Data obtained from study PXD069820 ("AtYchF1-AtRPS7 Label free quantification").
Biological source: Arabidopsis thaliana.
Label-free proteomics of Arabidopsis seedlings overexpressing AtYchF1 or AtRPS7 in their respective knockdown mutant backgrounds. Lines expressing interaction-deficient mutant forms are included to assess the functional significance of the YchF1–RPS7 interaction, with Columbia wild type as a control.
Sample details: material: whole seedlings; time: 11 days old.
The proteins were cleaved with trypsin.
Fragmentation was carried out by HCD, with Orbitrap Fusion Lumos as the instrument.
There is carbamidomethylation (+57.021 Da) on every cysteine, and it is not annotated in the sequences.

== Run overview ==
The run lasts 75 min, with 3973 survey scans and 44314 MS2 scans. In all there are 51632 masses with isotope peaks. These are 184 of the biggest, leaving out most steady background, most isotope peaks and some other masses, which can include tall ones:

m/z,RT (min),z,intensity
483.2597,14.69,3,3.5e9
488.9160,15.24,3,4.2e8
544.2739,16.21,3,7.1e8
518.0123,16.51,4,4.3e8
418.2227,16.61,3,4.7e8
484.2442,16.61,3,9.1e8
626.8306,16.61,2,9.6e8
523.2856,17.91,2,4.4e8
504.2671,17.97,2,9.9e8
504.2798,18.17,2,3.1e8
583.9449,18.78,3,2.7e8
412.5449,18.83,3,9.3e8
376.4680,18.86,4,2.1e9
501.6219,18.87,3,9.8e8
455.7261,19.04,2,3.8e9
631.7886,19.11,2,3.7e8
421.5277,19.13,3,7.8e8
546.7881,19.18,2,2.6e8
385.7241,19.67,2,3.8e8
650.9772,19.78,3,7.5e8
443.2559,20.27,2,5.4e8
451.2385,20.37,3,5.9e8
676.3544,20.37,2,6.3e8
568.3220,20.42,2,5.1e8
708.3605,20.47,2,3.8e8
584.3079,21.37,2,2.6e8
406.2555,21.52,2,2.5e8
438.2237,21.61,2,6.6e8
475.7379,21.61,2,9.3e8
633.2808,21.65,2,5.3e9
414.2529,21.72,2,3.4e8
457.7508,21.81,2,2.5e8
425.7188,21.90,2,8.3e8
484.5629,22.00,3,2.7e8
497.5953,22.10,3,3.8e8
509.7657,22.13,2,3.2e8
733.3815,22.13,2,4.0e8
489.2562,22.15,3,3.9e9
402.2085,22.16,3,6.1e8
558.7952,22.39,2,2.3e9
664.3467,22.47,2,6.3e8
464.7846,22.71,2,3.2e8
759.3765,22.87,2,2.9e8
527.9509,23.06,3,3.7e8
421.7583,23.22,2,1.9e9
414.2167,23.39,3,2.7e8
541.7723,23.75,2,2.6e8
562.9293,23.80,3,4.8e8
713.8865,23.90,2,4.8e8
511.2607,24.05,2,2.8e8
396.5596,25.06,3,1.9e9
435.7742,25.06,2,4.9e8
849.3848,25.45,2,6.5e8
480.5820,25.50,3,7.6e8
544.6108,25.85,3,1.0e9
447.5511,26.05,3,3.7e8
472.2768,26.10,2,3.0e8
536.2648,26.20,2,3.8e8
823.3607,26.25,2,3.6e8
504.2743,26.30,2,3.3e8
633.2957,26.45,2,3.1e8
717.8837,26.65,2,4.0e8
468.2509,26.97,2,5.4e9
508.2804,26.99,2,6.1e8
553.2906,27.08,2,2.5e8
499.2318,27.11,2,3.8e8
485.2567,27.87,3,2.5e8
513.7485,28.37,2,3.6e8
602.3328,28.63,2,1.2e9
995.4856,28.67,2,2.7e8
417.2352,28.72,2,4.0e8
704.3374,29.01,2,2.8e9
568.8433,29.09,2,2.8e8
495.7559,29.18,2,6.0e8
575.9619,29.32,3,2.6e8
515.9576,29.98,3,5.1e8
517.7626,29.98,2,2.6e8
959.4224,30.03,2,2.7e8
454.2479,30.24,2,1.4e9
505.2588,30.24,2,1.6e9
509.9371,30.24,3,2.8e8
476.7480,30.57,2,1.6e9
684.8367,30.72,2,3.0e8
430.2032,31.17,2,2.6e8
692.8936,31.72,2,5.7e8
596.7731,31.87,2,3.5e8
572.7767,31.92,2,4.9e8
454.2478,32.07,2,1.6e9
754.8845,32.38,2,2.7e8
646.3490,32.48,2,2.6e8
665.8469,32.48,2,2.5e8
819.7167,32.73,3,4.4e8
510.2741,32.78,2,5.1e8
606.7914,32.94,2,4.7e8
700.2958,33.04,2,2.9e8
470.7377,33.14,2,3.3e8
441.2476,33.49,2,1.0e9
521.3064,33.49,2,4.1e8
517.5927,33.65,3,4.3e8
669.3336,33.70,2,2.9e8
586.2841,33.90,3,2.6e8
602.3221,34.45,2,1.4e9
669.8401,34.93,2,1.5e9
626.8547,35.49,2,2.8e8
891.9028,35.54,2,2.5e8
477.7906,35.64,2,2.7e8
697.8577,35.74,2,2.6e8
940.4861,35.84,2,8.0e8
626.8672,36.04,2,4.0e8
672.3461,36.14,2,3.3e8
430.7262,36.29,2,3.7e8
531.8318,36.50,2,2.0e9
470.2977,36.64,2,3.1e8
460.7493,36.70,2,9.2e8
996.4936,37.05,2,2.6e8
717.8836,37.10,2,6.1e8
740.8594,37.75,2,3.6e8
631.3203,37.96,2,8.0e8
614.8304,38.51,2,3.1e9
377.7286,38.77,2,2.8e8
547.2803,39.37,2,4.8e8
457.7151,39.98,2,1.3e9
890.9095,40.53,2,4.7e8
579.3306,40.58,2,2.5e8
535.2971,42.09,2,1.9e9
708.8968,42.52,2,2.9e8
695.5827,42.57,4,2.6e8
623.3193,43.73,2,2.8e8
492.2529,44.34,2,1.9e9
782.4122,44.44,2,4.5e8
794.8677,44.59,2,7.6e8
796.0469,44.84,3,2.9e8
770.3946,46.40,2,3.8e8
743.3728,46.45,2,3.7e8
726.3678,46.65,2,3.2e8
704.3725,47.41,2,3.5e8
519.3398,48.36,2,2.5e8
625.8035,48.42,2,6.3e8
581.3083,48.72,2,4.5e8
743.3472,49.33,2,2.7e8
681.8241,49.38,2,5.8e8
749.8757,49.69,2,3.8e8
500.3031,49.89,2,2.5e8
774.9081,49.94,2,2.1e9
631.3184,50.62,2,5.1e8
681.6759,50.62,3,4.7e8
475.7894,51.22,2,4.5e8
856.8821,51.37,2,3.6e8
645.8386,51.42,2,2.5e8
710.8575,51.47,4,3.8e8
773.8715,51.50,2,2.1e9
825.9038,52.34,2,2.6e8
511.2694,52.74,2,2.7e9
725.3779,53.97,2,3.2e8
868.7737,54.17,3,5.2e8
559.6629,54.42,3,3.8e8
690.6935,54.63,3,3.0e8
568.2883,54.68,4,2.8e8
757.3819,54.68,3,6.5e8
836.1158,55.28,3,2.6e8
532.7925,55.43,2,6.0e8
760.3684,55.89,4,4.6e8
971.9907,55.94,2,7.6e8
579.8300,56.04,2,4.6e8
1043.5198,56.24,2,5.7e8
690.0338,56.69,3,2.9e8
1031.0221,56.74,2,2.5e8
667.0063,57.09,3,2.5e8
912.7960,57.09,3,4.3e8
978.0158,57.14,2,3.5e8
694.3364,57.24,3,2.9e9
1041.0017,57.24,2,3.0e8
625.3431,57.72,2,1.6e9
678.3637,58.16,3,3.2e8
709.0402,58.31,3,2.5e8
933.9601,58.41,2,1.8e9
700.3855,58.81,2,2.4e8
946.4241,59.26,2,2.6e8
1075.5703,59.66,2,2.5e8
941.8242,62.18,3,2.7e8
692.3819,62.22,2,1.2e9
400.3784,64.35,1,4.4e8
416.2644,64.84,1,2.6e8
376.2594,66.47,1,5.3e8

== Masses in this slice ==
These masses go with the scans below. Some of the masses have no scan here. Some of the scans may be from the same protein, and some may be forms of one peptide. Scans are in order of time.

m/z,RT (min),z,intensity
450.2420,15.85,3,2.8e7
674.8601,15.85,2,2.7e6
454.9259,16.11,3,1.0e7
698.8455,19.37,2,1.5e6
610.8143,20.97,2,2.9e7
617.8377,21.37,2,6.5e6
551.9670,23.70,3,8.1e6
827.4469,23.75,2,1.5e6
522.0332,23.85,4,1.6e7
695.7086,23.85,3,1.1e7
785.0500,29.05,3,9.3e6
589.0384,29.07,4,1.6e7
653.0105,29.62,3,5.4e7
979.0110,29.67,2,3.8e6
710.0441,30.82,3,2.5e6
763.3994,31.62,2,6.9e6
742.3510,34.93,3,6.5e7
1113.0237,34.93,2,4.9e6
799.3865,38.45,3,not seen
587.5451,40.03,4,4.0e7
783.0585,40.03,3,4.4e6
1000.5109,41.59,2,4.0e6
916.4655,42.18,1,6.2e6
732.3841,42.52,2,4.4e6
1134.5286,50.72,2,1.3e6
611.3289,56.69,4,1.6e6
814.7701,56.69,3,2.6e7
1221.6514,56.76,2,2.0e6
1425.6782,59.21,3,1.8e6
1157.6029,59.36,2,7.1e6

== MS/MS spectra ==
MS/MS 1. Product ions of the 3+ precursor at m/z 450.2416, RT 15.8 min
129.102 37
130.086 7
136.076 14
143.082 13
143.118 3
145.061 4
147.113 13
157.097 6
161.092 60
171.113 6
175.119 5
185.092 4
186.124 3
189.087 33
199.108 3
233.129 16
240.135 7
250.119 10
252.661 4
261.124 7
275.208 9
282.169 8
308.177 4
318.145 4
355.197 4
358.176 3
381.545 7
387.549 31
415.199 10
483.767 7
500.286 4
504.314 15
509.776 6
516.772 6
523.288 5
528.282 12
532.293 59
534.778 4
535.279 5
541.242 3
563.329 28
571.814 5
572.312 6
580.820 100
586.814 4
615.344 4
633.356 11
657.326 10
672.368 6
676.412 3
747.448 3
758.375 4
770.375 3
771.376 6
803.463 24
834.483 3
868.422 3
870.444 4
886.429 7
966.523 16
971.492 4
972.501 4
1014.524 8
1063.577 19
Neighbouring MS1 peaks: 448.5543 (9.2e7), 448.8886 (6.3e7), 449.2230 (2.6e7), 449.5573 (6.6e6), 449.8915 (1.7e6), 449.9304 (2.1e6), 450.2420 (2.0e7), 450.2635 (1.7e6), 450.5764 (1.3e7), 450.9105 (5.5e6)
Best candidate: TSPPYGLETQKK
Posterior probability: 0.99
Next best: none
Peak labels: 129.102 = y1-H2O | 130.086 = y1-NH3 | 136.076 = imm(Y) | 143.118 = int(GL-CO) | 147.113 = y1 | 157.097 = int(SP-CO) | 161.092 = a2 | 171.113 = int(GL) | 185.092 = int(SP) | 189.087 = b2 | 233.129 = int(PY-CO) | 252.661 = y4++ | 261.124 = int(PY) | 275.208 = y2 | 308.177 = y5-H2O++ | 318.145 = int(PYG) | 355.197 = y9+++ | 358.176 = int(PPY) | 387.549 = y10+++ | 415.199 = int(PPYG) | 483.767 = y8++ | 504.314 = y4 | 523.288 = y9-H2O++ | 528.282 = int(PPYGL) | 532.293 = y9++ | 571.814 = y10-H2O++ | 572.312 = y10-NH3++ | 580.820 = y10++ | 615.344 = y5-H2O | 633.356 = y5 | 657.326 = int(PPYGLE) | 803.463 = y7 | 966.523 = y8 | 1063.577 = y9

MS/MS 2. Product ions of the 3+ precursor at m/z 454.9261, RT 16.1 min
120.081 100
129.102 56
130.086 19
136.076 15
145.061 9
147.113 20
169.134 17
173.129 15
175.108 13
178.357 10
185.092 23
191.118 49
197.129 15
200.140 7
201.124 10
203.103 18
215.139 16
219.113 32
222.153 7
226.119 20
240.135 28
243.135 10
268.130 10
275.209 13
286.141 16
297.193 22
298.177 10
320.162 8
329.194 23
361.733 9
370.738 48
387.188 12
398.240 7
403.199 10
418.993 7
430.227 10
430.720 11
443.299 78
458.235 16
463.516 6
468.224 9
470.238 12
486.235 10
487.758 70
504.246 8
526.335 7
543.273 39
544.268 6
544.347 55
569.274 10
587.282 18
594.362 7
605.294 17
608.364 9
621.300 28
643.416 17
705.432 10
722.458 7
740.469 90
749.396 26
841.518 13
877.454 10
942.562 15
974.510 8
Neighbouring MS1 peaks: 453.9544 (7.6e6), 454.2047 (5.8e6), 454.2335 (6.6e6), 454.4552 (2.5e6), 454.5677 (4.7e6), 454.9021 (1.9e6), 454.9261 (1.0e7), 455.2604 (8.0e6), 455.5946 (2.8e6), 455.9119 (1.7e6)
Best candidate: FATTTTPVTPAKK
Posterior probability: 0.99
Next best: none
Peak labels: 120.081 = imm(F) | 129.102 = y1-H2O | 130.086 = y1-NH3 | 147.113 = y1 | 169.134 = int(PV-CO) | 173.129 = int(VT-CO) | 175.108 = int(TT-CO) | 185.092 = int(TT-H2O) | 191.118 = a2 | 197.129 = int(PV) | 200.140 = int(AK) | 201.124 = int(VT) | 203.103 = int(TT) | 219.113 = b2 | 222.153 = y4++ | 275.209 = y2 | 297.193 = int(PAK) | 298.177 = int(TPV) | 320.162 = b3 | 361.733 = y7-H2O++ | 370.738 = y7++ | 398.240 = int(TPAK) | 403.199 = b4-H2O | 443.299 = y4 | 504.246 = b5-H2O | 526.335 = y5-H2O | 544.347 = y5 | 594.362 = int(PVTPAK) | 605.294 = b6-H2O | 643.416 = y6 | 722.458 = y7-H2O | 740.469 = y7 | 841.518 = y8 | 942.562 = y9

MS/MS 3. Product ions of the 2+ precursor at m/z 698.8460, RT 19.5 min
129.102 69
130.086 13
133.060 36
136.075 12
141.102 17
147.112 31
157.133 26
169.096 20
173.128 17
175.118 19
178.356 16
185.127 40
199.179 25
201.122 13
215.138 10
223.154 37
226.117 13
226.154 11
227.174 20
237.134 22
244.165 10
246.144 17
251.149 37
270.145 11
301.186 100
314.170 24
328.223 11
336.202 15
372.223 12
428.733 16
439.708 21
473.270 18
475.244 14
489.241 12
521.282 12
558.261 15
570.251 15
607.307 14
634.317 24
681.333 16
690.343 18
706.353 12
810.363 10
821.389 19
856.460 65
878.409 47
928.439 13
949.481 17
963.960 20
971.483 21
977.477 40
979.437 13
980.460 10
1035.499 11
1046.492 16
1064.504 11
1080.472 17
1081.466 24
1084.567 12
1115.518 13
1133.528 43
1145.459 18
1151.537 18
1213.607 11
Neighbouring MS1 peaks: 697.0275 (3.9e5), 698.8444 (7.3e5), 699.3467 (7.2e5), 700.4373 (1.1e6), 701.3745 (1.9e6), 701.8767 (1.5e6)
Best candidate: VHVGQGQDGVSSIN
Posterior probability: 0.99
Next best: none
Peak labels: 133.060 = y1 | 237.134 = b2 | 246.144 = y2 | 336.202 = b3 | 439.708 = b9++ | 489.241 = b10++ | 521.282 = b5 | 706.353 = b7 | 821.389 = b8 | 878.409 = b9 | 949.481 = a10 | 977.477 = b10 | 1046.492 = b11-H2O | 1064.504 = b11 | 1133.528 = b12-H2O | 1151.537 = b12

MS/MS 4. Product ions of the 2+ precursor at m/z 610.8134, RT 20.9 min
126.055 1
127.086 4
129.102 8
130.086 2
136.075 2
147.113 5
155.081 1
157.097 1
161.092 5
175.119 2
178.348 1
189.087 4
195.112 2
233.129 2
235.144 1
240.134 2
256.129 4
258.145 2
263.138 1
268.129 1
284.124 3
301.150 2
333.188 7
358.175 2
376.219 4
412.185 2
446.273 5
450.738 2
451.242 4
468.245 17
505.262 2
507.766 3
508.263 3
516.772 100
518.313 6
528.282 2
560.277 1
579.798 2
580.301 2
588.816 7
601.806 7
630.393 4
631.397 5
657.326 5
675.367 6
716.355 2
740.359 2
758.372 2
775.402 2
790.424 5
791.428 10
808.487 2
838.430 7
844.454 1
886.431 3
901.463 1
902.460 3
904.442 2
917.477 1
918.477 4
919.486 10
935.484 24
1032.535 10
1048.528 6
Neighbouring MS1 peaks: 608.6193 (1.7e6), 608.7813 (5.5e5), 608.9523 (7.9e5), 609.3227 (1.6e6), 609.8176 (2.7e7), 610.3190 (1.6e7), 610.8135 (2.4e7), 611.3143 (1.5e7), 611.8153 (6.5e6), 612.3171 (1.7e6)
Against scan 1, this peptide measures about 128.09 Da lighter. Shared peaks include scan 1's b2 and y1. Moved by the same mass: that scan's y4 to 376.219 (y3 here), y5 to 505.262 (y4 here), y7 to 675.367 (y6 here), y8 to 838.430 (y7 here), y9 to 935.484 (y8 here).
Best candidate: TSPPYGLETQK
Posterior probability: 0.99
Next best: none
Peak labels: 129.102 = y1-H2O | 130.086 = y1-NH3 | 136.075 = imm(Y) | 147.113 = y1 | 161.092 = a2 | 189.087 = b2 | 195.112 = int(PP) | 258.145 = a3 | 268.129 = b3-H2O | 358.175 = int(PPY) | 376.219 = y3 | 468.245 = y8++ | 505.262 = y4 | 507.766 = y9-H2O++ | 508.263 = y9-NH3++ | 516.772 = y9++ | 528.282 = int(PPYGL) | 601.806 = precursor-H2O++ | 657.326 = int(PPYGLE) | 675.367 = y6 | 716.355 = b7 | 838.430 = y7 | 917.477 = y8-H2O | 935.484 = y8 | 1032.535 = y9

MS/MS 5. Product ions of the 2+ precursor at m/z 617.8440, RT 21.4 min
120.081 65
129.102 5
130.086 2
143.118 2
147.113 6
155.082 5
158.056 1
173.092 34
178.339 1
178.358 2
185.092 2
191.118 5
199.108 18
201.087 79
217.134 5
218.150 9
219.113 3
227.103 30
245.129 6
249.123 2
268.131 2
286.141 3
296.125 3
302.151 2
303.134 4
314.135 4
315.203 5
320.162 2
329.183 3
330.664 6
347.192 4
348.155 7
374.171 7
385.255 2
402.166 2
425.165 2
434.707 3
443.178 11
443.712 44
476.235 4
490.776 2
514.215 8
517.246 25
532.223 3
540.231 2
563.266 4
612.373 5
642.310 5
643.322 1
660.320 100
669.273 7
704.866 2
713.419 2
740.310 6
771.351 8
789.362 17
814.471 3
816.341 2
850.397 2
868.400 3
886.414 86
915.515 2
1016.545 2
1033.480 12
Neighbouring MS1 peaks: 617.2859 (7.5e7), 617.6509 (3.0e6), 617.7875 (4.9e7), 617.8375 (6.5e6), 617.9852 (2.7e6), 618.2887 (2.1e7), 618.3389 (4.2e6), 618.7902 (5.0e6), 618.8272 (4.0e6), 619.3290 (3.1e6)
Relative to scan 2, this peptide measures about 128.08 Da lighter. Recurring here: scan 2's b2, b3 and y1. Shifted by that mass: scan 2's y7 to 612.373 (y6 here), y8 to 713.419 (y7 here), y9 to 814.471 (y8 here).
Best candidate: FATTTTPVTPAK
Posterior probability: 0.85
Next best: none of these 0.15
Peak labels: 120.081 = imm(F) | 129.102 = y1-H2O | 130.086 = y1-NH3 | 147.113 = y1 | 191.118 = a2 | 218.150 = y2 | 219.113 = b2 | 302.151 = b3-H2O | 315.203 = y3 | 320.162 = b3 | 612.373 = y6 | 713.419 = y7 | 814.471 = y8 | 915.515 = y9

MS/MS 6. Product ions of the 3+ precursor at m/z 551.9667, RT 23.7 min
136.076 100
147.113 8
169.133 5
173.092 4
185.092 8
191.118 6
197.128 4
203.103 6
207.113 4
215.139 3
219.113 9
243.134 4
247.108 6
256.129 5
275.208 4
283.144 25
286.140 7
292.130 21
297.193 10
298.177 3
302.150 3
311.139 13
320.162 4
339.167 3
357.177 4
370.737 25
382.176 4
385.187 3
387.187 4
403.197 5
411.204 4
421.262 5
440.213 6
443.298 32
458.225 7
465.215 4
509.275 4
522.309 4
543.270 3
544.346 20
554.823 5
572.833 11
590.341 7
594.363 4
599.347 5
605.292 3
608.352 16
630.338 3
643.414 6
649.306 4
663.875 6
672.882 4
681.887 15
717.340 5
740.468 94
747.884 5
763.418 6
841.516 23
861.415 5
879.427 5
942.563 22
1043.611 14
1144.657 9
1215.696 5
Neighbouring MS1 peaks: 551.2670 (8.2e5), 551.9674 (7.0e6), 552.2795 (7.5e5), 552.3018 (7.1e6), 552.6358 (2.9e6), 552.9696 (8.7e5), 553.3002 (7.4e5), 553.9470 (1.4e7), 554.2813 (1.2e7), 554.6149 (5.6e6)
Relative to scan 2, this peptide measures about 291.12 Da heavier. Recurring here: scan 2's y2, y4, y5, y6, y7, y7++, y8 and y9.
Best candidate: GAYFATTTTPVTPAKK
Posterior probability: 0.99
Next best: none
Peak labels: 136.076 = imm(Y) | 147.113 = y1 | 169.133 = int(PV-CO) | 173.092 = int(AT) | 185.092 = int(TT-H2O) | 191.118 = int(FA-CO) | 197.128 = int(PV) | 203.103 = int(TT) | 219.113 = int(FA) | 275.208 = y2 | 283.144 = int(YF-CO) | 292.130 = b3 | 297.193 = int(PAK) | 298.177 = int(TPV) | 302.150 = int(FAT-H2O) | 311.139 = int(YF) | 320.162 = int(FAT) | 370.737 = y7++ | 382.176 = int(AYF) | 421.262 = y8++ | 443.298 = y4 | 522.309 = y10++ | 544.346 = y5 | 572.833 = y11++ | 594.363 = int(PVTPAK) | 599.347 = y12-H2O++ | 608.352 = y12++ | 643.414 = y6 | 672.882 = y13-H2O++ | 681.887 = y13++ | 740.468 = y7 | 763.418 = y14++ | 841.516 = y8 | 942.563 = y9 | 1043.611 = y10 | 1144.657 = y11 | 1215.696 = y12

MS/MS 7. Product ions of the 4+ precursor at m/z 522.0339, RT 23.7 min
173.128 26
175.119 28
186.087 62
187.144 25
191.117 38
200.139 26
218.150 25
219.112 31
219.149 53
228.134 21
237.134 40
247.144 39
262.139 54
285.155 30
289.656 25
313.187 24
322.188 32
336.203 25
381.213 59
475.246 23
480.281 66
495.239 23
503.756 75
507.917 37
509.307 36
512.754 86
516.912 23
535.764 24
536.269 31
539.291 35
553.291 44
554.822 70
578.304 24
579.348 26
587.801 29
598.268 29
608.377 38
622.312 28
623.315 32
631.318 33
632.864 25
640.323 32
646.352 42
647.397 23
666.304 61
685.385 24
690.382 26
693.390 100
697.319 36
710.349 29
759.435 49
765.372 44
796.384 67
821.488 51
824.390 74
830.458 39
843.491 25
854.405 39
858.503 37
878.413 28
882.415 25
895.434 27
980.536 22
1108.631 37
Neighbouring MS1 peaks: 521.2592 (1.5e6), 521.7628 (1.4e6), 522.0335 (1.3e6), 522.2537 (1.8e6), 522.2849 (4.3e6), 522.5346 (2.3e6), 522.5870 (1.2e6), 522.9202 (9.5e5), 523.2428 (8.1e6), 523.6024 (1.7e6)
Best candidate: KVHVGQGQDGVSSINVVYAK
Posterior probability: 0.90
Next best: none
Peak labels: 200.139 = y2-H2O | 218.150 = y2 | 285.155 = int(VGQ) | 313.187 = int(NVV) | 336.203 = int(VHV) | 381.213 = y3 | 475.246 = b9++ | 480.281 = y4 | 495.239 = b10-NH3++ | 503.756 = b10++ | 553.291 = b11++ | 579.348 = y5 | 587.801 = b12-H2O++ | 631.318 = b13-H2O++ | 640.323 = b13++ | 693.390 = y6 | 980.536 = y9

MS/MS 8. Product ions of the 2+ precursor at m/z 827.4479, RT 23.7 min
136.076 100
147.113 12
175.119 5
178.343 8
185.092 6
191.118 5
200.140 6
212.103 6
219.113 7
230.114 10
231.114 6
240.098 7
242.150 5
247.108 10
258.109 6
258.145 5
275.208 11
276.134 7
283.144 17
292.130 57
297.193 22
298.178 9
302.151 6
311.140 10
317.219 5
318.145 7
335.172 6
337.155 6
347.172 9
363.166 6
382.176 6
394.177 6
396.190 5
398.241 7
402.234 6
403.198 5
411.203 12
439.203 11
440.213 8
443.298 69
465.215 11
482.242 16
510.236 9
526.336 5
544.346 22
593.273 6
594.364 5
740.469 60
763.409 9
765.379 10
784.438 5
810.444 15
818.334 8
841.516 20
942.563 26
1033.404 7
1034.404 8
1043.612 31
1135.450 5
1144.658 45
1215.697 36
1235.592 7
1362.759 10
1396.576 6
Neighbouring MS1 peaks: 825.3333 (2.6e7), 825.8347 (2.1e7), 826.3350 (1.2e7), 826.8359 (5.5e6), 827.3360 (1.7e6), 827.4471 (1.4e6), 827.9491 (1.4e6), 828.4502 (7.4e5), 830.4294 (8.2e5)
Same neutral mass as scan 6, at another charge and at about the same time. Recurring here: scan 6's y4, y5, y7, y8, y9, y10, y11 and y12.
Best candidate: GAYFATTTTPVTPAKK
Posterior probability: 0.99
Next best: none
Peak labels: 136.076 = imm(Y) | 147.113 = y1 | 191.118 = int(FA-CO) | 200.140 = int(AK) | 219.113 = int(FA) | 275.208 = y2 | 283.144 = int(YF-CO) | 292.130 = b3 | 297.193 = int(PAK) | 298.178 = int(TPV) | 311.140 = int(YF) | 382.176 = int(AYF) | 398.241 = int(TPAK) | 411.203 = a4 | 439.203 = b4 | 443.298 = y4 | 482.242 = a5 | 510.236 = b5 | 526.336 = y5-H2O | 544.346 = y5 | 593.273 = b6-H2O | 594.364 = int(PVTPAK) | 740.469 = y7 | 841.516 = y8 | 942.563 = y9 | 1043.612 = y10 | 1144.658 = y11 | 1215.697 = y12 | 1362.759 = y13

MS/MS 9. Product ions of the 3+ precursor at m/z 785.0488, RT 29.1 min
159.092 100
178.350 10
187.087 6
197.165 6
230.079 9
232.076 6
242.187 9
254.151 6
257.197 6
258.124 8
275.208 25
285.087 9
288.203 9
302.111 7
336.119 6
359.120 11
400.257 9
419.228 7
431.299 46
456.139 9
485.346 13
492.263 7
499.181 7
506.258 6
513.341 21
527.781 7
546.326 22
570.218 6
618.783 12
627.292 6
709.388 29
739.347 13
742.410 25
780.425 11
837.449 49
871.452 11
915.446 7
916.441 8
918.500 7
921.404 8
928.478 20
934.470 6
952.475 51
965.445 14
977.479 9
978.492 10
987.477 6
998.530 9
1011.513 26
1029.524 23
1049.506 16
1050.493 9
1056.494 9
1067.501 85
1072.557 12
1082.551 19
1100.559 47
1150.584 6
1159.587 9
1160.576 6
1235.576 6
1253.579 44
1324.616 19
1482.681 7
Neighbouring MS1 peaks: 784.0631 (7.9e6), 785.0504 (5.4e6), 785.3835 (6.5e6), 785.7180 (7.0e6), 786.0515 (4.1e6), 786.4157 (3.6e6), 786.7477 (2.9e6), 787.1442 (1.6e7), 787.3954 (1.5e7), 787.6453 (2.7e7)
Best candidate: KLSAIGGDEGTAWDDGAYDGVKK
Posterior probability: 0.99
Next best: none
Peak labels: 159.092 = imm(W) | 230.079 = int(GGD) | 242.187 = b2 | 257.197 = y2-H2O | 258.124 = int(AW) | 275.208 = y2 | 302.111 = int(WD) | 336.119 = int(YDG) | 359.120 = int(GGDE) | 400.257 = b4 | 419.228 = y8++ | 431.299 = y4 | 485.346 = a5 | 506.258 = b11-H2O++ | 513.341 = b5 | 546.326 = y5 | 618.783 = y11-NH3++ | 627.292 = y11++ | 709.388 = y6 | 742.410 = b8 | 780.425 = y7 | 837.449 = y8 | 871.452 = b9 | 928.478 = b10 | 934.470 = y9-H2O | 952.475 = y9 | 1011.513 = b11-H2O | 1029.524 = b11 | 1067.501 = y10 | 1082.551 = b12-H2O | 1100.559 = b12 | 1235.576 = y11-H2O | 1253.579 = y11 | 1324.616 = y12 | 1482.681 = y14

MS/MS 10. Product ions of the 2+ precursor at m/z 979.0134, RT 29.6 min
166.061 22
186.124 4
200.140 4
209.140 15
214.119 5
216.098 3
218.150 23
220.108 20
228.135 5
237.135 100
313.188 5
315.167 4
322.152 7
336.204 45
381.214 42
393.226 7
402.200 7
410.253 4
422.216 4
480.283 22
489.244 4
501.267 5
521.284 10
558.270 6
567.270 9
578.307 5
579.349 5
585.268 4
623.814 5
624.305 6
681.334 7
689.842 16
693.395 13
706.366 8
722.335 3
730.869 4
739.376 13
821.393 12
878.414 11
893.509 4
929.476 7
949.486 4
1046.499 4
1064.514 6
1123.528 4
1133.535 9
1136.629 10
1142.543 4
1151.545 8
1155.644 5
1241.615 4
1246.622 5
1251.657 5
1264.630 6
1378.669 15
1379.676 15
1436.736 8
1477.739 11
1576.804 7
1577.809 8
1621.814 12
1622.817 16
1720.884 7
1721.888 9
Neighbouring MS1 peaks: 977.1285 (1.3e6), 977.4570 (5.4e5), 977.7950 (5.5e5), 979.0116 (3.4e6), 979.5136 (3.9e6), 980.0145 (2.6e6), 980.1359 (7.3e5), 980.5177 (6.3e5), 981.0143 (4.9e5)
Relative to scan 7, the neutral mass is about 128.09 Da lighter. Recurring here: that scan's y2, y3, y4, y5 and y6. Shifted by that mass, divided by the ion's charge: that scan's b11++ to 489.244 (b10++ here).
Best candidate: VHVGQGQDGVSSINVVYAK
Posterior probability: 0.99
Next best: none
Peak labels: 186.124 = int(NV-CO) | 200.140 = y2-H2O | 209.140 = a2 | 214.119 = int(NV) | 218.150 = y2 | 228.135 = int(IN) | 237.135 = b2 | 313.188 = int(NVV) | 315.167 = int(SIN) | 336.204 = b3 | 381.214 = y3 | 393.226 = b4 | 402.200 = int(SSIN) | 422.216 = int(HVGQ) | 480.283 = y4 | 489.244 = b10++ | 521.284 = b5 | 567.270 = b12-H2O++ | 578.307 = b6 | 579.349 = y5 | 623.814 = b13-H2O++ | 624.305 = b13-NH3++ | 681.334 = b14-NH3++ | 689.842 = b14++ | 693.395 = y6 | 706.366 = b7 | 730.869 = b15-NH3++ | 739.376 = b15++ | 821.393 = b8 | 878.414 = b9 | 893.509 = y8 | 929.476 = y18++ | 1046.499 = b11-H2O | 1064.514 = b11 | 1133.535 = b12-H2O | 1136.629 = y11 | 1151.545 = b12 | 1246.622 = b13-H2O | 1251.657 = y12 | 1264.630 = b13 | 1378.669 = b14 | 1379.676 = b14 isotope | 1436.736 = y14 | 1477.739 = b15 | 1576.804 = b16 | 1577.809 = b16 isotope | 1621.814 = y16 | 1622.817 = y16 isotope | 1720.884 = y17 | 1721.888 = y17 isotope

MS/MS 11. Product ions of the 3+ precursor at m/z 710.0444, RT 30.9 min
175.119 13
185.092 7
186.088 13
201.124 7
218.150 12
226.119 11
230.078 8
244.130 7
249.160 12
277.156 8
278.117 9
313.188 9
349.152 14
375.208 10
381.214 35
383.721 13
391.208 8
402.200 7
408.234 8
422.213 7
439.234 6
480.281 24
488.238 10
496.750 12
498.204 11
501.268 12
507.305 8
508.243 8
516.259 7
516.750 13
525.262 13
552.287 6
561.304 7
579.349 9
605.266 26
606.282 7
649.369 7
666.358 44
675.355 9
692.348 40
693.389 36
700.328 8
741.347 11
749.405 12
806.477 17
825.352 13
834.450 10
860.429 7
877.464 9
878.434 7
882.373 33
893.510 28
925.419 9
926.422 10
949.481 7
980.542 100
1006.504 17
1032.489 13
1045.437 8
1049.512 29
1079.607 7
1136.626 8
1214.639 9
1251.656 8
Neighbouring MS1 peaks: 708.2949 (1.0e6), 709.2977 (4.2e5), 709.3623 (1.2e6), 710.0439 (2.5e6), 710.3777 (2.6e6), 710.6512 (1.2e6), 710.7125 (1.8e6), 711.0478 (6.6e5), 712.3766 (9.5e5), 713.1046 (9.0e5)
Relative to scan 7, the neutral mass is about 43.00 Da heavier. The peaks in common include that scan's y2, y3, y4, y5, y6 and y9. Shifted by that mass, divided by the ion's charge: that scan's b9++ to 496.750, b10++ to 525.262.
Best candidate: (carb)-KVHVGQGQDGVSSINVVYAK
Posterior probability: 0.85
Next best: none of these 0.15
Peak labels: 186.088 = int(GQ) | 201.124 = y2-NH3 | 218.150 = y2 | 226.119 = int(GVS-H2O) | 244.130 = int(GVS) | 313.188 = int(NVV) | 375.208 = b7++ | 381.214 = y3 | 391.208 = b3-NH3 | 402.200 = int(SSIN) | 408.234 = b3 | 422.213 = int(HVGQ) | 439.234 = b8++ | 480.281 = y4 | 488.238 = b9-NH3++ | 496.750 = b9++ | 507.305 = b4 | 516.259 = b10-H2O++ | 516.750 = b10-NH3++ | 525.262 = b10++ | 579.349 = y5 | 675.355 = b6-NH3 | 693.389 = y6 | 749.405 = b7 | 806.477 = y7 | 860.429 = b8-NH3 | 877.464 = b8 | 893.510 = y8 | 980.542 = y9 | 1032.489 = b10-NH3 | 1049.512 = b10 | 1079.607 = y10 | 1136.626 = y11 | 1251.656 = y12

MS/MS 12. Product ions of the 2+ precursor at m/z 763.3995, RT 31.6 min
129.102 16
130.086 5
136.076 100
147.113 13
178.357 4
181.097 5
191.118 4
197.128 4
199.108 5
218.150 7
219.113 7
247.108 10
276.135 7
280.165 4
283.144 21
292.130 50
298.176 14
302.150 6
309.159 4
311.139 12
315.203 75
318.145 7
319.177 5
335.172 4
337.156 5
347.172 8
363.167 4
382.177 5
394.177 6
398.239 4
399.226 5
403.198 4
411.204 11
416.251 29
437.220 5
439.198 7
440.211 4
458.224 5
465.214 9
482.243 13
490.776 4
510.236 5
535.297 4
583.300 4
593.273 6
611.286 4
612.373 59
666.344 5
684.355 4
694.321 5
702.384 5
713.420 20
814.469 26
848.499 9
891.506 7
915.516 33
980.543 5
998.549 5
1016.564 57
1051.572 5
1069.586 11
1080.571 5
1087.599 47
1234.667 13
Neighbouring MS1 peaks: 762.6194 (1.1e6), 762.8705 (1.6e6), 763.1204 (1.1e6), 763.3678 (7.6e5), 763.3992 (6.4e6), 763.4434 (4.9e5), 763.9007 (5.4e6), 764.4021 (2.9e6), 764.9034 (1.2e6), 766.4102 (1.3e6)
Compared with scan 6, the neutral mass is about 128.09 Da lighter. Recurring here: scan 6's b3 and y1. Shifted by that mass: that scan's y4 to 315.203 (y3 here), y5 to 416.251 (y4 here), y7 to 612.373 (y6 here), y8 to 713.420 (y7 here), y9 to 814.469 (y8 here).
Best candidate: GAYFATTTTPVTPAK
Posterior probability: 0.99
Next best: none
Peak labels: 129.102 = y1-H2O | 130.086 = y1-NH3 | 136.076 = imm(Y) | 147.113 = y1 | 181.097 = int(TP-H2O) | 191.118 = int(FA-CO) | 197.128 = int(PV) | 199.108 = int(TP) | 218.150 = y2 | 219.113 = int(FA) | 283.144 = int(YF-CO) | 292.130 = b3 | 298.176 = y3-NH3 | 311.139 = int(YF) | 315.203 = y3 | 382.177 = int(AYF) | 398.239 = y4-H2O | 399.226 = y4-NH3 | 411.204 = a4 | 416.251 = y4 | 439.198 = b4 | 482.243 = a5 | 510.236 = b5 | 535.297 = y11-H2O++ | 593.273 = b6-H2O | 611.286 = b6 | 612.373 = y6 | 694.321 = b7-H2O | 713.420 = y7 | 814.469 = y8 | 915.516 = y9 | 998.549 = y10-H2O | 1016.564 = y10 | 1069.586 = y11-H2O | 1087.599 = y11 | 1234.667 = y12

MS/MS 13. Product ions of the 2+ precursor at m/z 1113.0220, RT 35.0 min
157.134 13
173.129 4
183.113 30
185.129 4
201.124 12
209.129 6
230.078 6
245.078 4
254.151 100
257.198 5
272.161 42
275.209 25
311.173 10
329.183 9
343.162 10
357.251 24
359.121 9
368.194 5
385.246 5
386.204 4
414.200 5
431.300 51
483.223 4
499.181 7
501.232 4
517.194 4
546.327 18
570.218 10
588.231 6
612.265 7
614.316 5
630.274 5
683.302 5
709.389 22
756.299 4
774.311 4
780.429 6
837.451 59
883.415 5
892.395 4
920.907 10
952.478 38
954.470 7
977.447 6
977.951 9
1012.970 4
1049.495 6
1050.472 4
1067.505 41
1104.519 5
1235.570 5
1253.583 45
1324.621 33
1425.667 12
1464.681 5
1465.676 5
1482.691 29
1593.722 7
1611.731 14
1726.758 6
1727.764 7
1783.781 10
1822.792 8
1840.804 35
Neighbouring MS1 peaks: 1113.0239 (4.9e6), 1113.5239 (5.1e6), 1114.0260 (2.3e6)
Against scan 9, the neutral mass is about 128.10 Da lighter. Recurring here: scan 9's y6, y7, y8, y9, y10, y11, y12 and y14. Shifted by that mass: scan 9's b4 to 272.161 (b3 here), b5 to 385.246 (b4 here), b8 to 614.316 (b7 here).
Best candidate: LSAIGGDEGTAWDDGAYDGVKK
Posterior probability: 0.99
Next best: none
Peak labels: 157.134 = int(AI-CO) | 173.129 = a2 | 183.113 = b2-H2O | 185.129 = int(AI) | 201.124 = b2 | 230.078 = int(GGD) | 245.078 = int(DE) | 254.151 = b3-H2O | 257.198 = y2-H2O | 272.161 = b3 | 275.209 = y2 | 329.183 = int(SAIG) | 343.162 = int(IGGD) | 357.251 = y3-NH3 | 359.121 = int(GGDE) | 385.246 = b4 | 431.300 = y4 | 546.327 = y5 | 614.316 = b7 | 709.389 = y6 | 780.429 = y7 | 837.451 = y8 | 883.415 = b10-H2O | 892.395 = y17++ | 920.907 = y18++ | 952.478 = y9 | 977.447 = y19++ | 977.951 = y19++ isotope | 1012.970 = y20++ | 1049.495 = y10-H2O | 1050.472 = y10-NH3 | 1067.505 = y10 | 1104.519 = precursor-NH3++ | 1235.570 = y11-H2O | 1253.583 = y11 | 1324.621 = y12 | 1425.667 = y13 | 1464.681 = y14-H2O | 1465.676 = y14-NH3 | 1482.691 = y14 | 1593.722 = y15-H2O | 1611.731 = y15 | 1726.758 = y16 | 1727.764 = y16 isotope | 1783.781 = y17 | 1822.792 = y18-H2O | 1840.804 = y18

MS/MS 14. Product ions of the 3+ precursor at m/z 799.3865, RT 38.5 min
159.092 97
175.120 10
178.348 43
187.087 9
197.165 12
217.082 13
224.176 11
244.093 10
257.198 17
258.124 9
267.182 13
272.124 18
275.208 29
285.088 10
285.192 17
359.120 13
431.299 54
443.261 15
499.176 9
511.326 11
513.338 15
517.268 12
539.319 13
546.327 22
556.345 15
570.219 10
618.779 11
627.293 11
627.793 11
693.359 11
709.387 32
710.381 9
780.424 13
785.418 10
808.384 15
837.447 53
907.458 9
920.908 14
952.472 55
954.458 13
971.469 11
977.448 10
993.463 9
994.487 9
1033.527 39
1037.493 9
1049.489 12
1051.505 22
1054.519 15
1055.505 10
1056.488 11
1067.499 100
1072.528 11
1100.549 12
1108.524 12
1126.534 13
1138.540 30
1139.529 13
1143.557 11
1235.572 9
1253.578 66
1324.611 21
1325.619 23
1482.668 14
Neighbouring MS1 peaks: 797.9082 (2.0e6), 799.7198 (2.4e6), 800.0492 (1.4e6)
Compared with scan 9, this peptide measures about 43.01 Da heavier. Recurring here: scan 9's y7, y8, y9, y10, y11, y11++, y12 and y14. Shifted by that mass: that scan's b2 to 285.192, b4 to 443.261, b5 to 556.345, b8 to 785.418, b10 to 971.469.
Best candidate: (carb)-KLSAIGGDEGTAWDDGAYDGVKK
Posterior probability: 0.90
Next best: none
Peak labels: 159.092 = imm(W) | 244.093 = int(DGA) | 257.198 = a2 | 258.124 = int(AW) | 267.182 = b2-H2O | 272.124 = int(DGV) | 275.208 = y2 | 285.192 = b2 | 359.120 = int(GGDE) | 431.299 = y4 | 443.261 = b4 | 539.319 = b5-NH3 | 546.327 = y5 | 556.345 = b5 | 618.779 = y11-NH3++ | 627.293 = y11++ | 627.793 = y11++ isotope | 709.387 = y6 | 780.424 = y7 | 785.418 = b8 | 837.447 = y8 | 920.908 = y18++ | 952.472 = y9 | 954.458 = b10-NH3 | 971.469 = b10 | 977.448 = y19++ | 1049.489 = y10-H2O | 1054.519 = b11-H2O | 1055.505 = b11-NH3 | 1056.488 = y21++ | 1067.499 = y10 | 1072.528 = b11 | 1126.534 = b12-NH3 | 1143.557 = b12 | 1235.572 = y11-H2O | 1253.578 = y11 | 1324.611 = y12 | 1325.619 = y12 isotope | 1482.668 = y14

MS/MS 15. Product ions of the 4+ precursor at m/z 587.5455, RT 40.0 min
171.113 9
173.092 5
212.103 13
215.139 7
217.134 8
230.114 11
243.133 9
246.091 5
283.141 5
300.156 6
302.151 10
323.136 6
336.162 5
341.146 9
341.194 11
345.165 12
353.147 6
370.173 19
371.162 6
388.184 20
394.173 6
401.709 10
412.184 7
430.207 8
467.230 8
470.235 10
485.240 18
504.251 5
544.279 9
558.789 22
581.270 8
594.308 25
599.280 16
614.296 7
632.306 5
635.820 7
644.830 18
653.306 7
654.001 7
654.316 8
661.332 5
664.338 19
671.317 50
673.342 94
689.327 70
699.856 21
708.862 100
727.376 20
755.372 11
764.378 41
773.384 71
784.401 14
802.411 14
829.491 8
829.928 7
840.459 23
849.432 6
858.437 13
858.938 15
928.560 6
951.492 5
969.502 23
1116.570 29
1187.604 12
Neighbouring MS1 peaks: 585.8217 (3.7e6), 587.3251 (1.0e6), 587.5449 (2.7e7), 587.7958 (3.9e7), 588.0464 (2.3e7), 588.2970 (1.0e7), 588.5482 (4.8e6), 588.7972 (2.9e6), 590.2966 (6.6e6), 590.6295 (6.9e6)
Best candidate: QTSAPFGLEAGTAFELKEEGHK
Posterior probability: 0.99
Next best: none
Peak labels: 171.113 = int(GL) | 173.092 = int(TA) | 212.103 = b2-H2O | 230.114 = b2 | 243.133 = y6+++ | 300.156 = int(GLE) | 302.151 = int(PFG) | 341.194 = y3 | 370.173 = b4-H2O | 388.184 = b4 | 467.230 = b5-H2O | 470.235 = y4 | 485.240 = b5 | 544.279 = int(PFGLE) | 558.789 = y9++ | 581.270 = y5-H2O | 594.308 = y10++ | 599.280 = y5 | 614.296 = b6-H2O | 632.306 = b6 | 644.830 = y11++ | 654.001 = y18+++ | 661.332 = a7 | 664.338 = y12-H2O++ | 671.317 = b7-H2O | 673.342 = y12++ | 689.327 = b7 | 699.856 = y13-H2O++ | 708.862 = y13++ | 727.376 = y6 | 764.378 = y14-H2O++ | 773.384 = y14++ | 784.401 = b8-H2O | 802.411 = b8 | 829.928 = y15++ | 840.459 = y7 | 849.432 = y16-H2O++ | 858.437 = y16++ | 858.938 = y16++ isotope | 951.492 = y8-H2O | 969.502 = y8 | 1116.570 = y9 | 1187.604 = y10

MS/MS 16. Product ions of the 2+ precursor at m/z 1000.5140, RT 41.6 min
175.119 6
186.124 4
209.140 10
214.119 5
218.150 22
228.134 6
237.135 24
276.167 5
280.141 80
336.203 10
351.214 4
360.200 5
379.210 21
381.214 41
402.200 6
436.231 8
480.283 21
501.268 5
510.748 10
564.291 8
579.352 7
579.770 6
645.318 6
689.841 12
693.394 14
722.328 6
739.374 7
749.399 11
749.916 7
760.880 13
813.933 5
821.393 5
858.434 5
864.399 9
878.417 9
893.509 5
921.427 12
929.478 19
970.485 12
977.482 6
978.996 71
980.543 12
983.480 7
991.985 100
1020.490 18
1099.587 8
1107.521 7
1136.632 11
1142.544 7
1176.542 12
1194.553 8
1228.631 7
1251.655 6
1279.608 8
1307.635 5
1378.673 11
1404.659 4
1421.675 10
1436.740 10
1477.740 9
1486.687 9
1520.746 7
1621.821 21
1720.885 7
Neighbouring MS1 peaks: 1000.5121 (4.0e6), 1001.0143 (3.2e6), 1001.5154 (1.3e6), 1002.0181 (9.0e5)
Against scan 10, the neutral mass is about 43.00 Da heavier. Shared peaks include scan 10's y6, y8, y11, y12, y14, y16, y17 and y18++. Moved by the same mass: that scan's b2 to 280.141, b3 to 379.210, b4 to 436.231, b5 to 564.291, b8 to 864.399.
Best candidate: (carb)-VHVGQGQDGVSSINVVYAK
Posterior probability: 0.65
Next best: none of these 0.35
Peak labels: 186.124 = int(NV-CO) | 209.140 = int(HV-CO) | 214.119 = int(NV) | 218.150 = y2 | 228.134 = int(IN) | 237.135 = int(HV) | 280.141 = b2 | 351.214 = a3 | 379.210 = b3 | 381.214 = y3 | 402.200 = int(SSIN) | 436.231 = b4 | 480.283 = y4 | 510.748 = b10++ | 564.291 = b5 | 579.352 = y5 | 645.318 = b13-H2O++ | 693.394 = y6 | 760.880 = b15++ | 864.399 = b8 | 893.509 = y8 | 921.427 = b9 | 929.478 = y18++ | 980.543 = y9 | 1020.490 = b10 | 1107.521 = b11 | 1136.632 = y11 | 1176.542 = b12-H2O | 1194.553 = b12 | 1251.655 = y12 | 1307.635 = b13 | 1404.659 = b14-NH3 | 1421.675 = b14 | 1436.740 = y14 | 1520.746 = b15 | 1621.821 = y16 | 1720.885 = y17

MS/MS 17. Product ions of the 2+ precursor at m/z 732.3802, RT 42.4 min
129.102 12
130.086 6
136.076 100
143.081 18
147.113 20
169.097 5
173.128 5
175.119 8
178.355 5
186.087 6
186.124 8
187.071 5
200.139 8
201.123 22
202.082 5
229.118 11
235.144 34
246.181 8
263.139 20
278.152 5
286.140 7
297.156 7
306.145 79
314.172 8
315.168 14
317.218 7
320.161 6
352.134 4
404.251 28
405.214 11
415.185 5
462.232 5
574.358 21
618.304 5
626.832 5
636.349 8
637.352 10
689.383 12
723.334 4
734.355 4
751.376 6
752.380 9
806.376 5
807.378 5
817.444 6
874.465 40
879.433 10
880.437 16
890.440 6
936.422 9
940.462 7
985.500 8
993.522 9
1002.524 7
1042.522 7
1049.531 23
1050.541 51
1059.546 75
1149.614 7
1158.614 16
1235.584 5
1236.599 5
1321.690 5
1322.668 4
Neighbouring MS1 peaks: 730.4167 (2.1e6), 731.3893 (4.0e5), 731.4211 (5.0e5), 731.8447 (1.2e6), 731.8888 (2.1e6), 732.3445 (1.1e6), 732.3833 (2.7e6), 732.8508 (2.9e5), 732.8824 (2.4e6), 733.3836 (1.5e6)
Best candidate: (carb)-VYVGQGQDGISAVK
Posterior probability: 0.85
Next best: none of these 0.15
Peak labels: 129.102 = y1-H2O | 130.086 = y1-NH3 | 136.076 = imm(Y) | 143.081 = b1 | 147.113 = y1 | 173.128 = int(IS-CO) | 186.087 = int(GQ) | 201.123 = int(IS) | 235.144 = int(YV-CO) | 246.181 = y2 | 263.139 = int(YV) | 278.152 = a2 | 286.140 = int(DGI) | 306.145 = b2 | 317.218 = y3 | 320.161 = int(YVG) | 404.251 = y4 | 405.214 = b3 | 462.232 = b4 | 574.358 = y6 | 689.383 = y7 | 817.444 = y8 | 874.465 = y9 | 985.500 = y10-NH3 | 1002.524 = y10 | 1042.522 = y11-NH3 | 1059.546 = y11 | 1158.614 = y12

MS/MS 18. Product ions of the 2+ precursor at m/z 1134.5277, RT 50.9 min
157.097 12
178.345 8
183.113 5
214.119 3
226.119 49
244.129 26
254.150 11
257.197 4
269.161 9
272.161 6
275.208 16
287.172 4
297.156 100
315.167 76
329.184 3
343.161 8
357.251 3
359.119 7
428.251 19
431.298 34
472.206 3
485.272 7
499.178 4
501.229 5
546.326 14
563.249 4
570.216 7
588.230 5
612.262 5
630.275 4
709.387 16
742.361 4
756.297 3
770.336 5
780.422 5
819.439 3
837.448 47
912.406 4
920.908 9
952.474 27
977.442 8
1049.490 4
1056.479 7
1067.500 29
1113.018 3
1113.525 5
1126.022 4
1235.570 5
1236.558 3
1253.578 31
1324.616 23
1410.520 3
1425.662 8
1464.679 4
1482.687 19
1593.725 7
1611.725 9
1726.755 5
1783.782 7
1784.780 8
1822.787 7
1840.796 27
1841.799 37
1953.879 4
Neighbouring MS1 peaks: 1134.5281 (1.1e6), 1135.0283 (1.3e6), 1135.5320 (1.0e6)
Relative to scan 13, the neutral mass is about 43.01 Da heavier. Recurring here: that scan's y13, y14, y15, y16, y17, y18, y18++ and y19++. Moved by the same mass: scan 13's b2 to 244.129, b3 to 315.167, b4 to 428.251.
Best candidate: (carb)-LSAIGGDEGTAWDDGAYDGVKK
Posterior probability: 0.90
Next best: none
Peak labels: 157.097 = b1 | 226.119 = b2-H2O | 244.129 = b2 | 254.150 = int(SAI-H2O) | 257.197 = y2-H2O | 272.161 = int(SAI) | 275.208 = y2 | 287.172 = a3 | 297.156 = b3-H2O | 315.167 = b3 | 329.184 = int(SAIG) | 343.161 = int(IGGD) | 357.251 = y3-NH3 | 359.119 = int(GGDE) | 428.251 = b4 | 431.298 = y4 | 485.272 = b5 | 546.326 = y5 | 709.387 = y6 | 780.422 = y7 | 819.439 = y8-H2O | 837.448 = y8 | 920.908 = y18++ | 952.474 = y9 | 977.442 = y19++ | 1049.490 = y10-H2O | 1056.479 = y21++ | 1067.500 = y10 | 1235.570 = y11-H2O | 1236.558 = y11-NH3 | 1253.578 = y11 | 1324.616 = y12 | 1425.662 = y13 | 1464.679 = y14-H2O | 1482.687 = y14 | 1593.725 = y15-H2O | 1611.725 = y15 | 1726.755 = y16 | 1783.782 = y17 | 1784.780 = y17 isotope | 1822.787 = y18-H2O | 1840.796 = y18 | 1841.799 = y18 isotope | 1953.879 = y19

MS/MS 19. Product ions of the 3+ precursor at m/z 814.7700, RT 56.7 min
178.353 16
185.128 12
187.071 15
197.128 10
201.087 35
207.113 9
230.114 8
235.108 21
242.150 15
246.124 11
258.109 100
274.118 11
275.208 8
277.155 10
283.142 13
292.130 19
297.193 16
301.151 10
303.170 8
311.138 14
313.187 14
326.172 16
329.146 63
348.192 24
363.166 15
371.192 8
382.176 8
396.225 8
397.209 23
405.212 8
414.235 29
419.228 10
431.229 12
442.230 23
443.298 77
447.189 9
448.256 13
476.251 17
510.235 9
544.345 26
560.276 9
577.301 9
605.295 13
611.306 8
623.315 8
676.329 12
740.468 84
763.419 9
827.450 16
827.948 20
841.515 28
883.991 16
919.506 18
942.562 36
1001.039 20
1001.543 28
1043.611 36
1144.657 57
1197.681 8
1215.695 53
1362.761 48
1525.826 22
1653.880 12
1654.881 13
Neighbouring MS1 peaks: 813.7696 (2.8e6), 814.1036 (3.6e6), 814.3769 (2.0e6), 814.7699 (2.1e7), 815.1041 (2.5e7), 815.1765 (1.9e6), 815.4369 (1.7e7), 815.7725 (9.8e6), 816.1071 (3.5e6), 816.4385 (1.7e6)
Relative to scan 8, the neutral mass is about 788.41 Da heavier. The peaks in common include scan 8's y5, y7, y8, y9, y10, y11, y12 and y13.
Best candidate: AGEALYALGAYFATTTTPVTPAKK
Posterior probability: 0.99
Next best: none
Peak labels: 185.128 = int(AL) | 187.071 = int(GE) | 197.128 = int(PV) | 201.087 = int(EA) | 207.113 = int(YA-CO) | 230.114 = a3 | 235.108 = int(YA) | 242.150 = int(ALG) | 258.109 = b3 | 275.208 = y2 | 277.155 = int(LY) | 292.130 = int(GAY) | 297.193 = int(PAK) | 301.151 = a4 | 311.138 = b4-H2O | 313.187 = int(ALGA) | 329.146 = b4 | 348.192 = int(ALY) | 371.192 = int(GEAL) | 382.176 = int(AYF) | 405.212 = int(YALG) | 414.235 = a5 | 419.228 = int(ALYA) | 442.230 = b5 | 443.298 = y4 | 544.345 = y5 | 577.301 = a6 | 605.295 = b6 | 676.329 = b7 | 740.468 = y7 | 763.419 = y14++ | 827.450 = y16++ | 827.948 = y16++ isotope | 841.515 = y8 | 883.991 = y17++ | 919.506 = y18++ | 942.562 = y9 | 1001.039 = y19++ | 1001.543 = y19++ isotope | 1043.611 = y10 | 1144.657 = y11 | 1197.681 = y12-H2O | 1215.695 = y12 | 1362.761 = y13 | 1525.826 = y14 | 1653.880 = y16 | 1654.881 = y16 isotope

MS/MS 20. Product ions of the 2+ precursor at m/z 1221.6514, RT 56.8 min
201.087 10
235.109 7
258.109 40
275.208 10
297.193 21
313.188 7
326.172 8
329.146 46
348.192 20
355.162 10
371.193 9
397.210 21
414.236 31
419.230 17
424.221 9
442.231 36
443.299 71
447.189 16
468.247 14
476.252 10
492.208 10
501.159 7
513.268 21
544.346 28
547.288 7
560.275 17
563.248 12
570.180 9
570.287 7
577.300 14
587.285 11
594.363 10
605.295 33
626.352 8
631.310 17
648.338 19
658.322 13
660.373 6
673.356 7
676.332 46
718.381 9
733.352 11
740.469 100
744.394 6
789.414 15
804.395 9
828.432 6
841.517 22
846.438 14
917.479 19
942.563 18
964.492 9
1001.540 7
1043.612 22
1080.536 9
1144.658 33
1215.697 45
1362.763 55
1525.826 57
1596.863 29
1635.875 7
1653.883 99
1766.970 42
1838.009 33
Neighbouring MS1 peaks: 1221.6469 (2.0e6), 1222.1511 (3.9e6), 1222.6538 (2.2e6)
Same neutral mass as scan 19, at another charge and at about the same time. Recurring here: that scan's y8, y9, y10, y11, y12, y13, y14 and y16.
Best candidate: AGEALYALGAYFATTTTPVTPAKK
Posterior probability: 0.99
Next best: none
Peak labels: 201.087 = int(EA) | 235.109 = int(YA) | 258.109 = b3 | 275.208 = y2 | 297.193 = int(PAK) | 313.188 = int(ALGA) | 329.146 = b4 | 348.192 = int(ALY) | 371.193 = int(GEAL) | 414.236 = a5 | 419.230 = int(ALYA) | 424.221 = b5-H2O | 442.231 = b5 | 443.299 = y4 | 544.346 = y5 | 577.300 = a6 | 587.285 = b6-H2O | 594.363 = int(PVTPAK) | 605.295 = b6 | 648.338 = a7 | 658.322 = b7-H2O | 676.332 = b7 | 740.469 = y7 | 789.414 = b8 | 828.432 = b9-H2O | 841.517 = y8 | 846.438 = b9 | 917.479 = b10 | 942.563 = y9 | 1043.612 = y10 | 1080.536 = b11 | 1144.658 = y11 | 1215.697 = y12 | 1362.763 = y13 | 1525.826 = y14 | 1596.863 = y15 | 1635.875 = y16-H2O | 1653.883 = y16 | 1766.970 = y17 | 1838.009 = y18

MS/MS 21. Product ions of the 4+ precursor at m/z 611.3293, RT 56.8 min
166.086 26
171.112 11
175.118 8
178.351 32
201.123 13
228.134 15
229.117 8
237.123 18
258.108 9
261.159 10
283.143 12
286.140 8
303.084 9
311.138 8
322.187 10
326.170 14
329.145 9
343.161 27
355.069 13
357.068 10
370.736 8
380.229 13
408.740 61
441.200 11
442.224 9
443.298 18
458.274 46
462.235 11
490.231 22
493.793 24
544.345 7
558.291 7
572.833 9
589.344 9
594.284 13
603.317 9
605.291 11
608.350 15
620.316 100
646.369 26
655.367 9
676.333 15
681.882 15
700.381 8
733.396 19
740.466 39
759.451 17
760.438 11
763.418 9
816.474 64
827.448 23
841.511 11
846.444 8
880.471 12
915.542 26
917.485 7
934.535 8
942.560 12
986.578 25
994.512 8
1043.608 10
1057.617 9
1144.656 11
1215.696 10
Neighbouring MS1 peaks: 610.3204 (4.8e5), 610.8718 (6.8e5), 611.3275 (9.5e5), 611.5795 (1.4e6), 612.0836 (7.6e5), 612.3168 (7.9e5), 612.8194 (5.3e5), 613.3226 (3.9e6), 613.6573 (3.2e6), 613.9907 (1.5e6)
The same neutral mass as scan 19, at another charge and at about the same time. Recurring here: that scan's y7, y8, y9, y10, y11, y12, y14++ and y16++.
Best candidate: AGEALYALGAYFATTTTPVTPAKK
Posterior probability: 0.99
Next best: none
Peak labels: 258.108 = b3 | 311.138 = b4-H2O | 329.145 = b4 | 370.736 = y7++ | 442.224 = b5 | 443.298 = y4 | 544.345 = y5 | 572.833 = y11++ | 605.291 = b6 | 608.350 = y12++ | 676.333 = b7 | 681.882 = y13++ | 740.466 = y7 | 763.418 = y14++ | 827.448 = y16++ | 841.511 = y8 | 846.444 = b9 | 942.560 = y9 | 1043.608 = y10 | 1144.656 = y11 | 1215.696 = y12

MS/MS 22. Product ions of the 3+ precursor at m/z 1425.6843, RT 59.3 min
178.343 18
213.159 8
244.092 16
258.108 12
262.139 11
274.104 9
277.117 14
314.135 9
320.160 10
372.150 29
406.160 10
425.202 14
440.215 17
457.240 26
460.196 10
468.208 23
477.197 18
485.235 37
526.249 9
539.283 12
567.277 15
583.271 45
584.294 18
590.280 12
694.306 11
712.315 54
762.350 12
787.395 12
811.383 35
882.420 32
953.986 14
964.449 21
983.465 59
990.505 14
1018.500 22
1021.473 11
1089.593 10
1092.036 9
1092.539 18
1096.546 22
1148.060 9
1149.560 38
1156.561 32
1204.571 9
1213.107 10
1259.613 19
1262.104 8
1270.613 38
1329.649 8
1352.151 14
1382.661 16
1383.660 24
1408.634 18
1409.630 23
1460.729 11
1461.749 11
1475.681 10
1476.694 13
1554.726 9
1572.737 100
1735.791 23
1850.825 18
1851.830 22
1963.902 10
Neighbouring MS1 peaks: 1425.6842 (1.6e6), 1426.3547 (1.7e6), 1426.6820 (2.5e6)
Best candidate: GAENIVGGEHGKPTLLGFEEFEIDYPSEYITAVEGTYDK
Posterior probability: 0.99
Next best: none
Peak labels: 213.159 = int(IV) | 244.092 = int(EN) | 258.108 = b3 | 262.139 = y2 | 277.117 = int(FE) | 314.135 = int(PSE) | 372.150 = b4 | 406.160 = int(FEE) | 425.202 = y3 | 457.240 = a5 | 468.208 = b5-NH3 | 477.197 = int(YPSE) | 485.235 = b5 | 526.249 = y4 | 567.277 = b6-NH3 | 583.271 = y5 | 584.294 = b6 | 590.280 = int(PSEYI) | 694.306 = y6-H2O | 712.315 = y6 | 811.383 = y7 | 882.420 = y8 | 953.986 = b19++ | 964.449 = b10 | 983.465 = y9 | 1018.500 = b20++ | 1021.473 = b11 | 1092.036 = b21++ | 1092.539 = b21++ isotope | 1096.546 = y10 | 1148.060 = b22-NH3++ | 1149.560 = b12 | 1156.561 = b22++ | 1204.571 = b23-NH3++ | 1213.107 = b23++ | 1259.613 = y11 | 1262.104 = b24-NH3++ | 1270.613 = b24++ | 1329.649 = b14-H2O | 1352.151 = b25++ | 1460.729 = b15 | 1475.681 = y13 | 1476.694 = y13 isotope | 1554.726 = y14-H2O | 1572.737 = y14 | 1735.791 = y15 | 1850.825 = y16 | 1851.830 = y16 isotope | 1963.902 = y17

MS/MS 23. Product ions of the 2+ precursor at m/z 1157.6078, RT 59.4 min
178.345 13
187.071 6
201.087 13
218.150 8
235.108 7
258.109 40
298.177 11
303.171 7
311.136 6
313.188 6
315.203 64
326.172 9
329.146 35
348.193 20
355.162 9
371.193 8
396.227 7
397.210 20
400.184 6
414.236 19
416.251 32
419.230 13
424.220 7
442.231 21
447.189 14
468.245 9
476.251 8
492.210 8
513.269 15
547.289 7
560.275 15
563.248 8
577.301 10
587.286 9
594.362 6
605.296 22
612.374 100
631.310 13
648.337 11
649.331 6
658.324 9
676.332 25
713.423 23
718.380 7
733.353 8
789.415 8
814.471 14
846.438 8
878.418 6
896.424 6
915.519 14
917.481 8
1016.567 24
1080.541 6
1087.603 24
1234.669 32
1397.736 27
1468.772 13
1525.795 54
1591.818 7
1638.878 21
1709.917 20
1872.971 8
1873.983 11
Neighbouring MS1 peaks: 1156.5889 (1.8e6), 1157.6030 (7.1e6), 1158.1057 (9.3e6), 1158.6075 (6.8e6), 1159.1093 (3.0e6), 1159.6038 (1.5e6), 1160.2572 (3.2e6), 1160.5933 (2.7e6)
Compared with scan 21, this peptide measures about 128.09 Da lighter. The peaks in common include that scan's b3, b4, b5, b6, b7 and b9. Moved by the same mass: that scan's y4 to 315.203 (y3 here), y5 to 416.251 (y4 here), y7 to 612.374 (y6 here), y8 to 713.423 (y7 here), y9 to 814.471 (y8 here).
Best candidate: AGEALYALGAYFATTTTPVTPAK
Posterior probability: 0.99
Next best: none
Peak labels: 187.071 = int(GE) | 201.087 = int(EA) | 218.150 = y2 | 235.108 = int(YA) | 258.109 = b3 | 298.177 = y3-NH3 | 311.136 = b4-H2O | 313.188 = int(ALGA) | 315.203 = y3 | 329.146 = b4 | 348.193 = int(ALY) | 371.193 = int(GEAL) | 414.236 = a5 | 416.251 = y4 | 419.230 = int(ALYA) | 424.220 = b5-H2O | 442.231 = b5 | 577.301 = a6 | 587.286 = b6-H2O | 594.362 = y6-H2O | 605.296 = b6 | 612.374 = y6 | 648.337 = a7 | 658.324 = b7-H2O | 676.332 = b7 | 713.423 = y7 | 789.415 = b8 | 814.471 = y8 | 846.438 = b9 | 915.519 = y9 | 917.481 = b10 | 1016.567 = y10 | 1080.541 = b11 | 1087.603 = y11 | 1234.669 = y12 | 1397.736 = y13 | 1468.772 = y14 | 1525.795 = y15 | 1638.878 = y16 | 1709.917 = y17 | 1872.971 = y18 | 1873.983 = y18 isotope

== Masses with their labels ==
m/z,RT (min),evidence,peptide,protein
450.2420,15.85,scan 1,TSPPYGLETQKK,JAL33
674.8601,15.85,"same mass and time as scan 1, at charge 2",TSPPYGLETQKK,JAL33
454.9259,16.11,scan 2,FATTTTPVTPAKK,JAL33
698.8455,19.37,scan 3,VHVGQGQDGVSSIN,JAL33
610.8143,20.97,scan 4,TSPPYGLETQK,JAL33
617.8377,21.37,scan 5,FATTTTPVTPAK,JAL33
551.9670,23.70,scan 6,GAYFATTTTPVTPAKK,JAL33
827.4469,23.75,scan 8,GAYFATTTTPVTPAKK,JAL33
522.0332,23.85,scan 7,KVHVGQGQDGVSSINVVYAK,JAL33
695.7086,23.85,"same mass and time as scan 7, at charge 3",KVHVGQGQDGVSSINVVYAK,JAL33
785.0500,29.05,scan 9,KLSAIGGDEGTAWDDGAYDGVKK,JAL33
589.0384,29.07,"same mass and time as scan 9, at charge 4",KLSAIGGDEGTAWDDGAYDGVKK,JAL33
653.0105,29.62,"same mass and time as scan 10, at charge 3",VHVGQGQDGVSSINVVYAK,JAL33
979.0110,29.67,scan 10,VHVGQGQDGVSSINVVYAK,JAL33
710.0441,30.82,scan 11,(carb)-KVHVGQGQDGVSSINVVYAK,JAL33
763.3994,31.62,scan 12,GAYFATTTTPVTPAK,JAL33
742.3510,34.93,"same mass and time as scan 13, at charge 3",LSAIGGDEGTAWDDGAYDGVKK,JAL33
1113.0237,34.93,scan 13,LSAIGGDEGTAWDDGAYDGVKK,JAL33
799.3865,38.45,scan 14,(carb)-KLSAIGGDEGTAWDDGAYDGVKK,JAL33
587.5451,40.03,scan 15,QTSAPFGLEAGTAFELKEEGHK,JAL33
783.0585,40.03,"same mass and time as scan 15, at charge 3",QTSAPFGLEAGTAFELKEEGHK,JAL33
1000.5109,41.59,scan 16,(carb)-VHVGQGQDGVSSINVVYAK (uncertain),"JAL33, if the peptide is right"
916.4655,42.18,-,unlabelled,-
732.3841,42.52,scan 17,(carb)-VYVGQGQDGISAVK,JAL33
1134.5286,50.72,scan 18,(carb)-LSAIGGDEGTAWDDGAYDGVKK,JAL33
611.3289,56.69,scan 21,AGEALYALGAYFATTTTPVTPAKK,JAL33
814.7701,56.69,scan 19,AGEALYALGAYFATTTTPVTPAKK,JAL33
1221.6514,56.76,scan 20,AGEALYALGAYFATTTTPVTPAKK,JAL33
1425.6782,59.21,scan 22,GAENIVGGEHGKPTLLGFEEFEIDYPSEYITAVEGTYDK,JAL33
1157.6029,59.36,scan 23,AGEALYALGAYFATTTTPVTPAK,JAL33

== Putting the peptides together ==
- Scans 1, 2, 3, 4, 5, 6, 7, 8, 9, 10, 11, 12, 13, 14, 15, 17, 18, 19, 20, 21, 22 and 23: 16 peptides of Jacalin-related lectin 33 (JAL33, O04311). These scans cover residues 26-45, 104-115, 133-192, 198-236 and 255-276 of its 300 residues. Scan 16 may belong here too.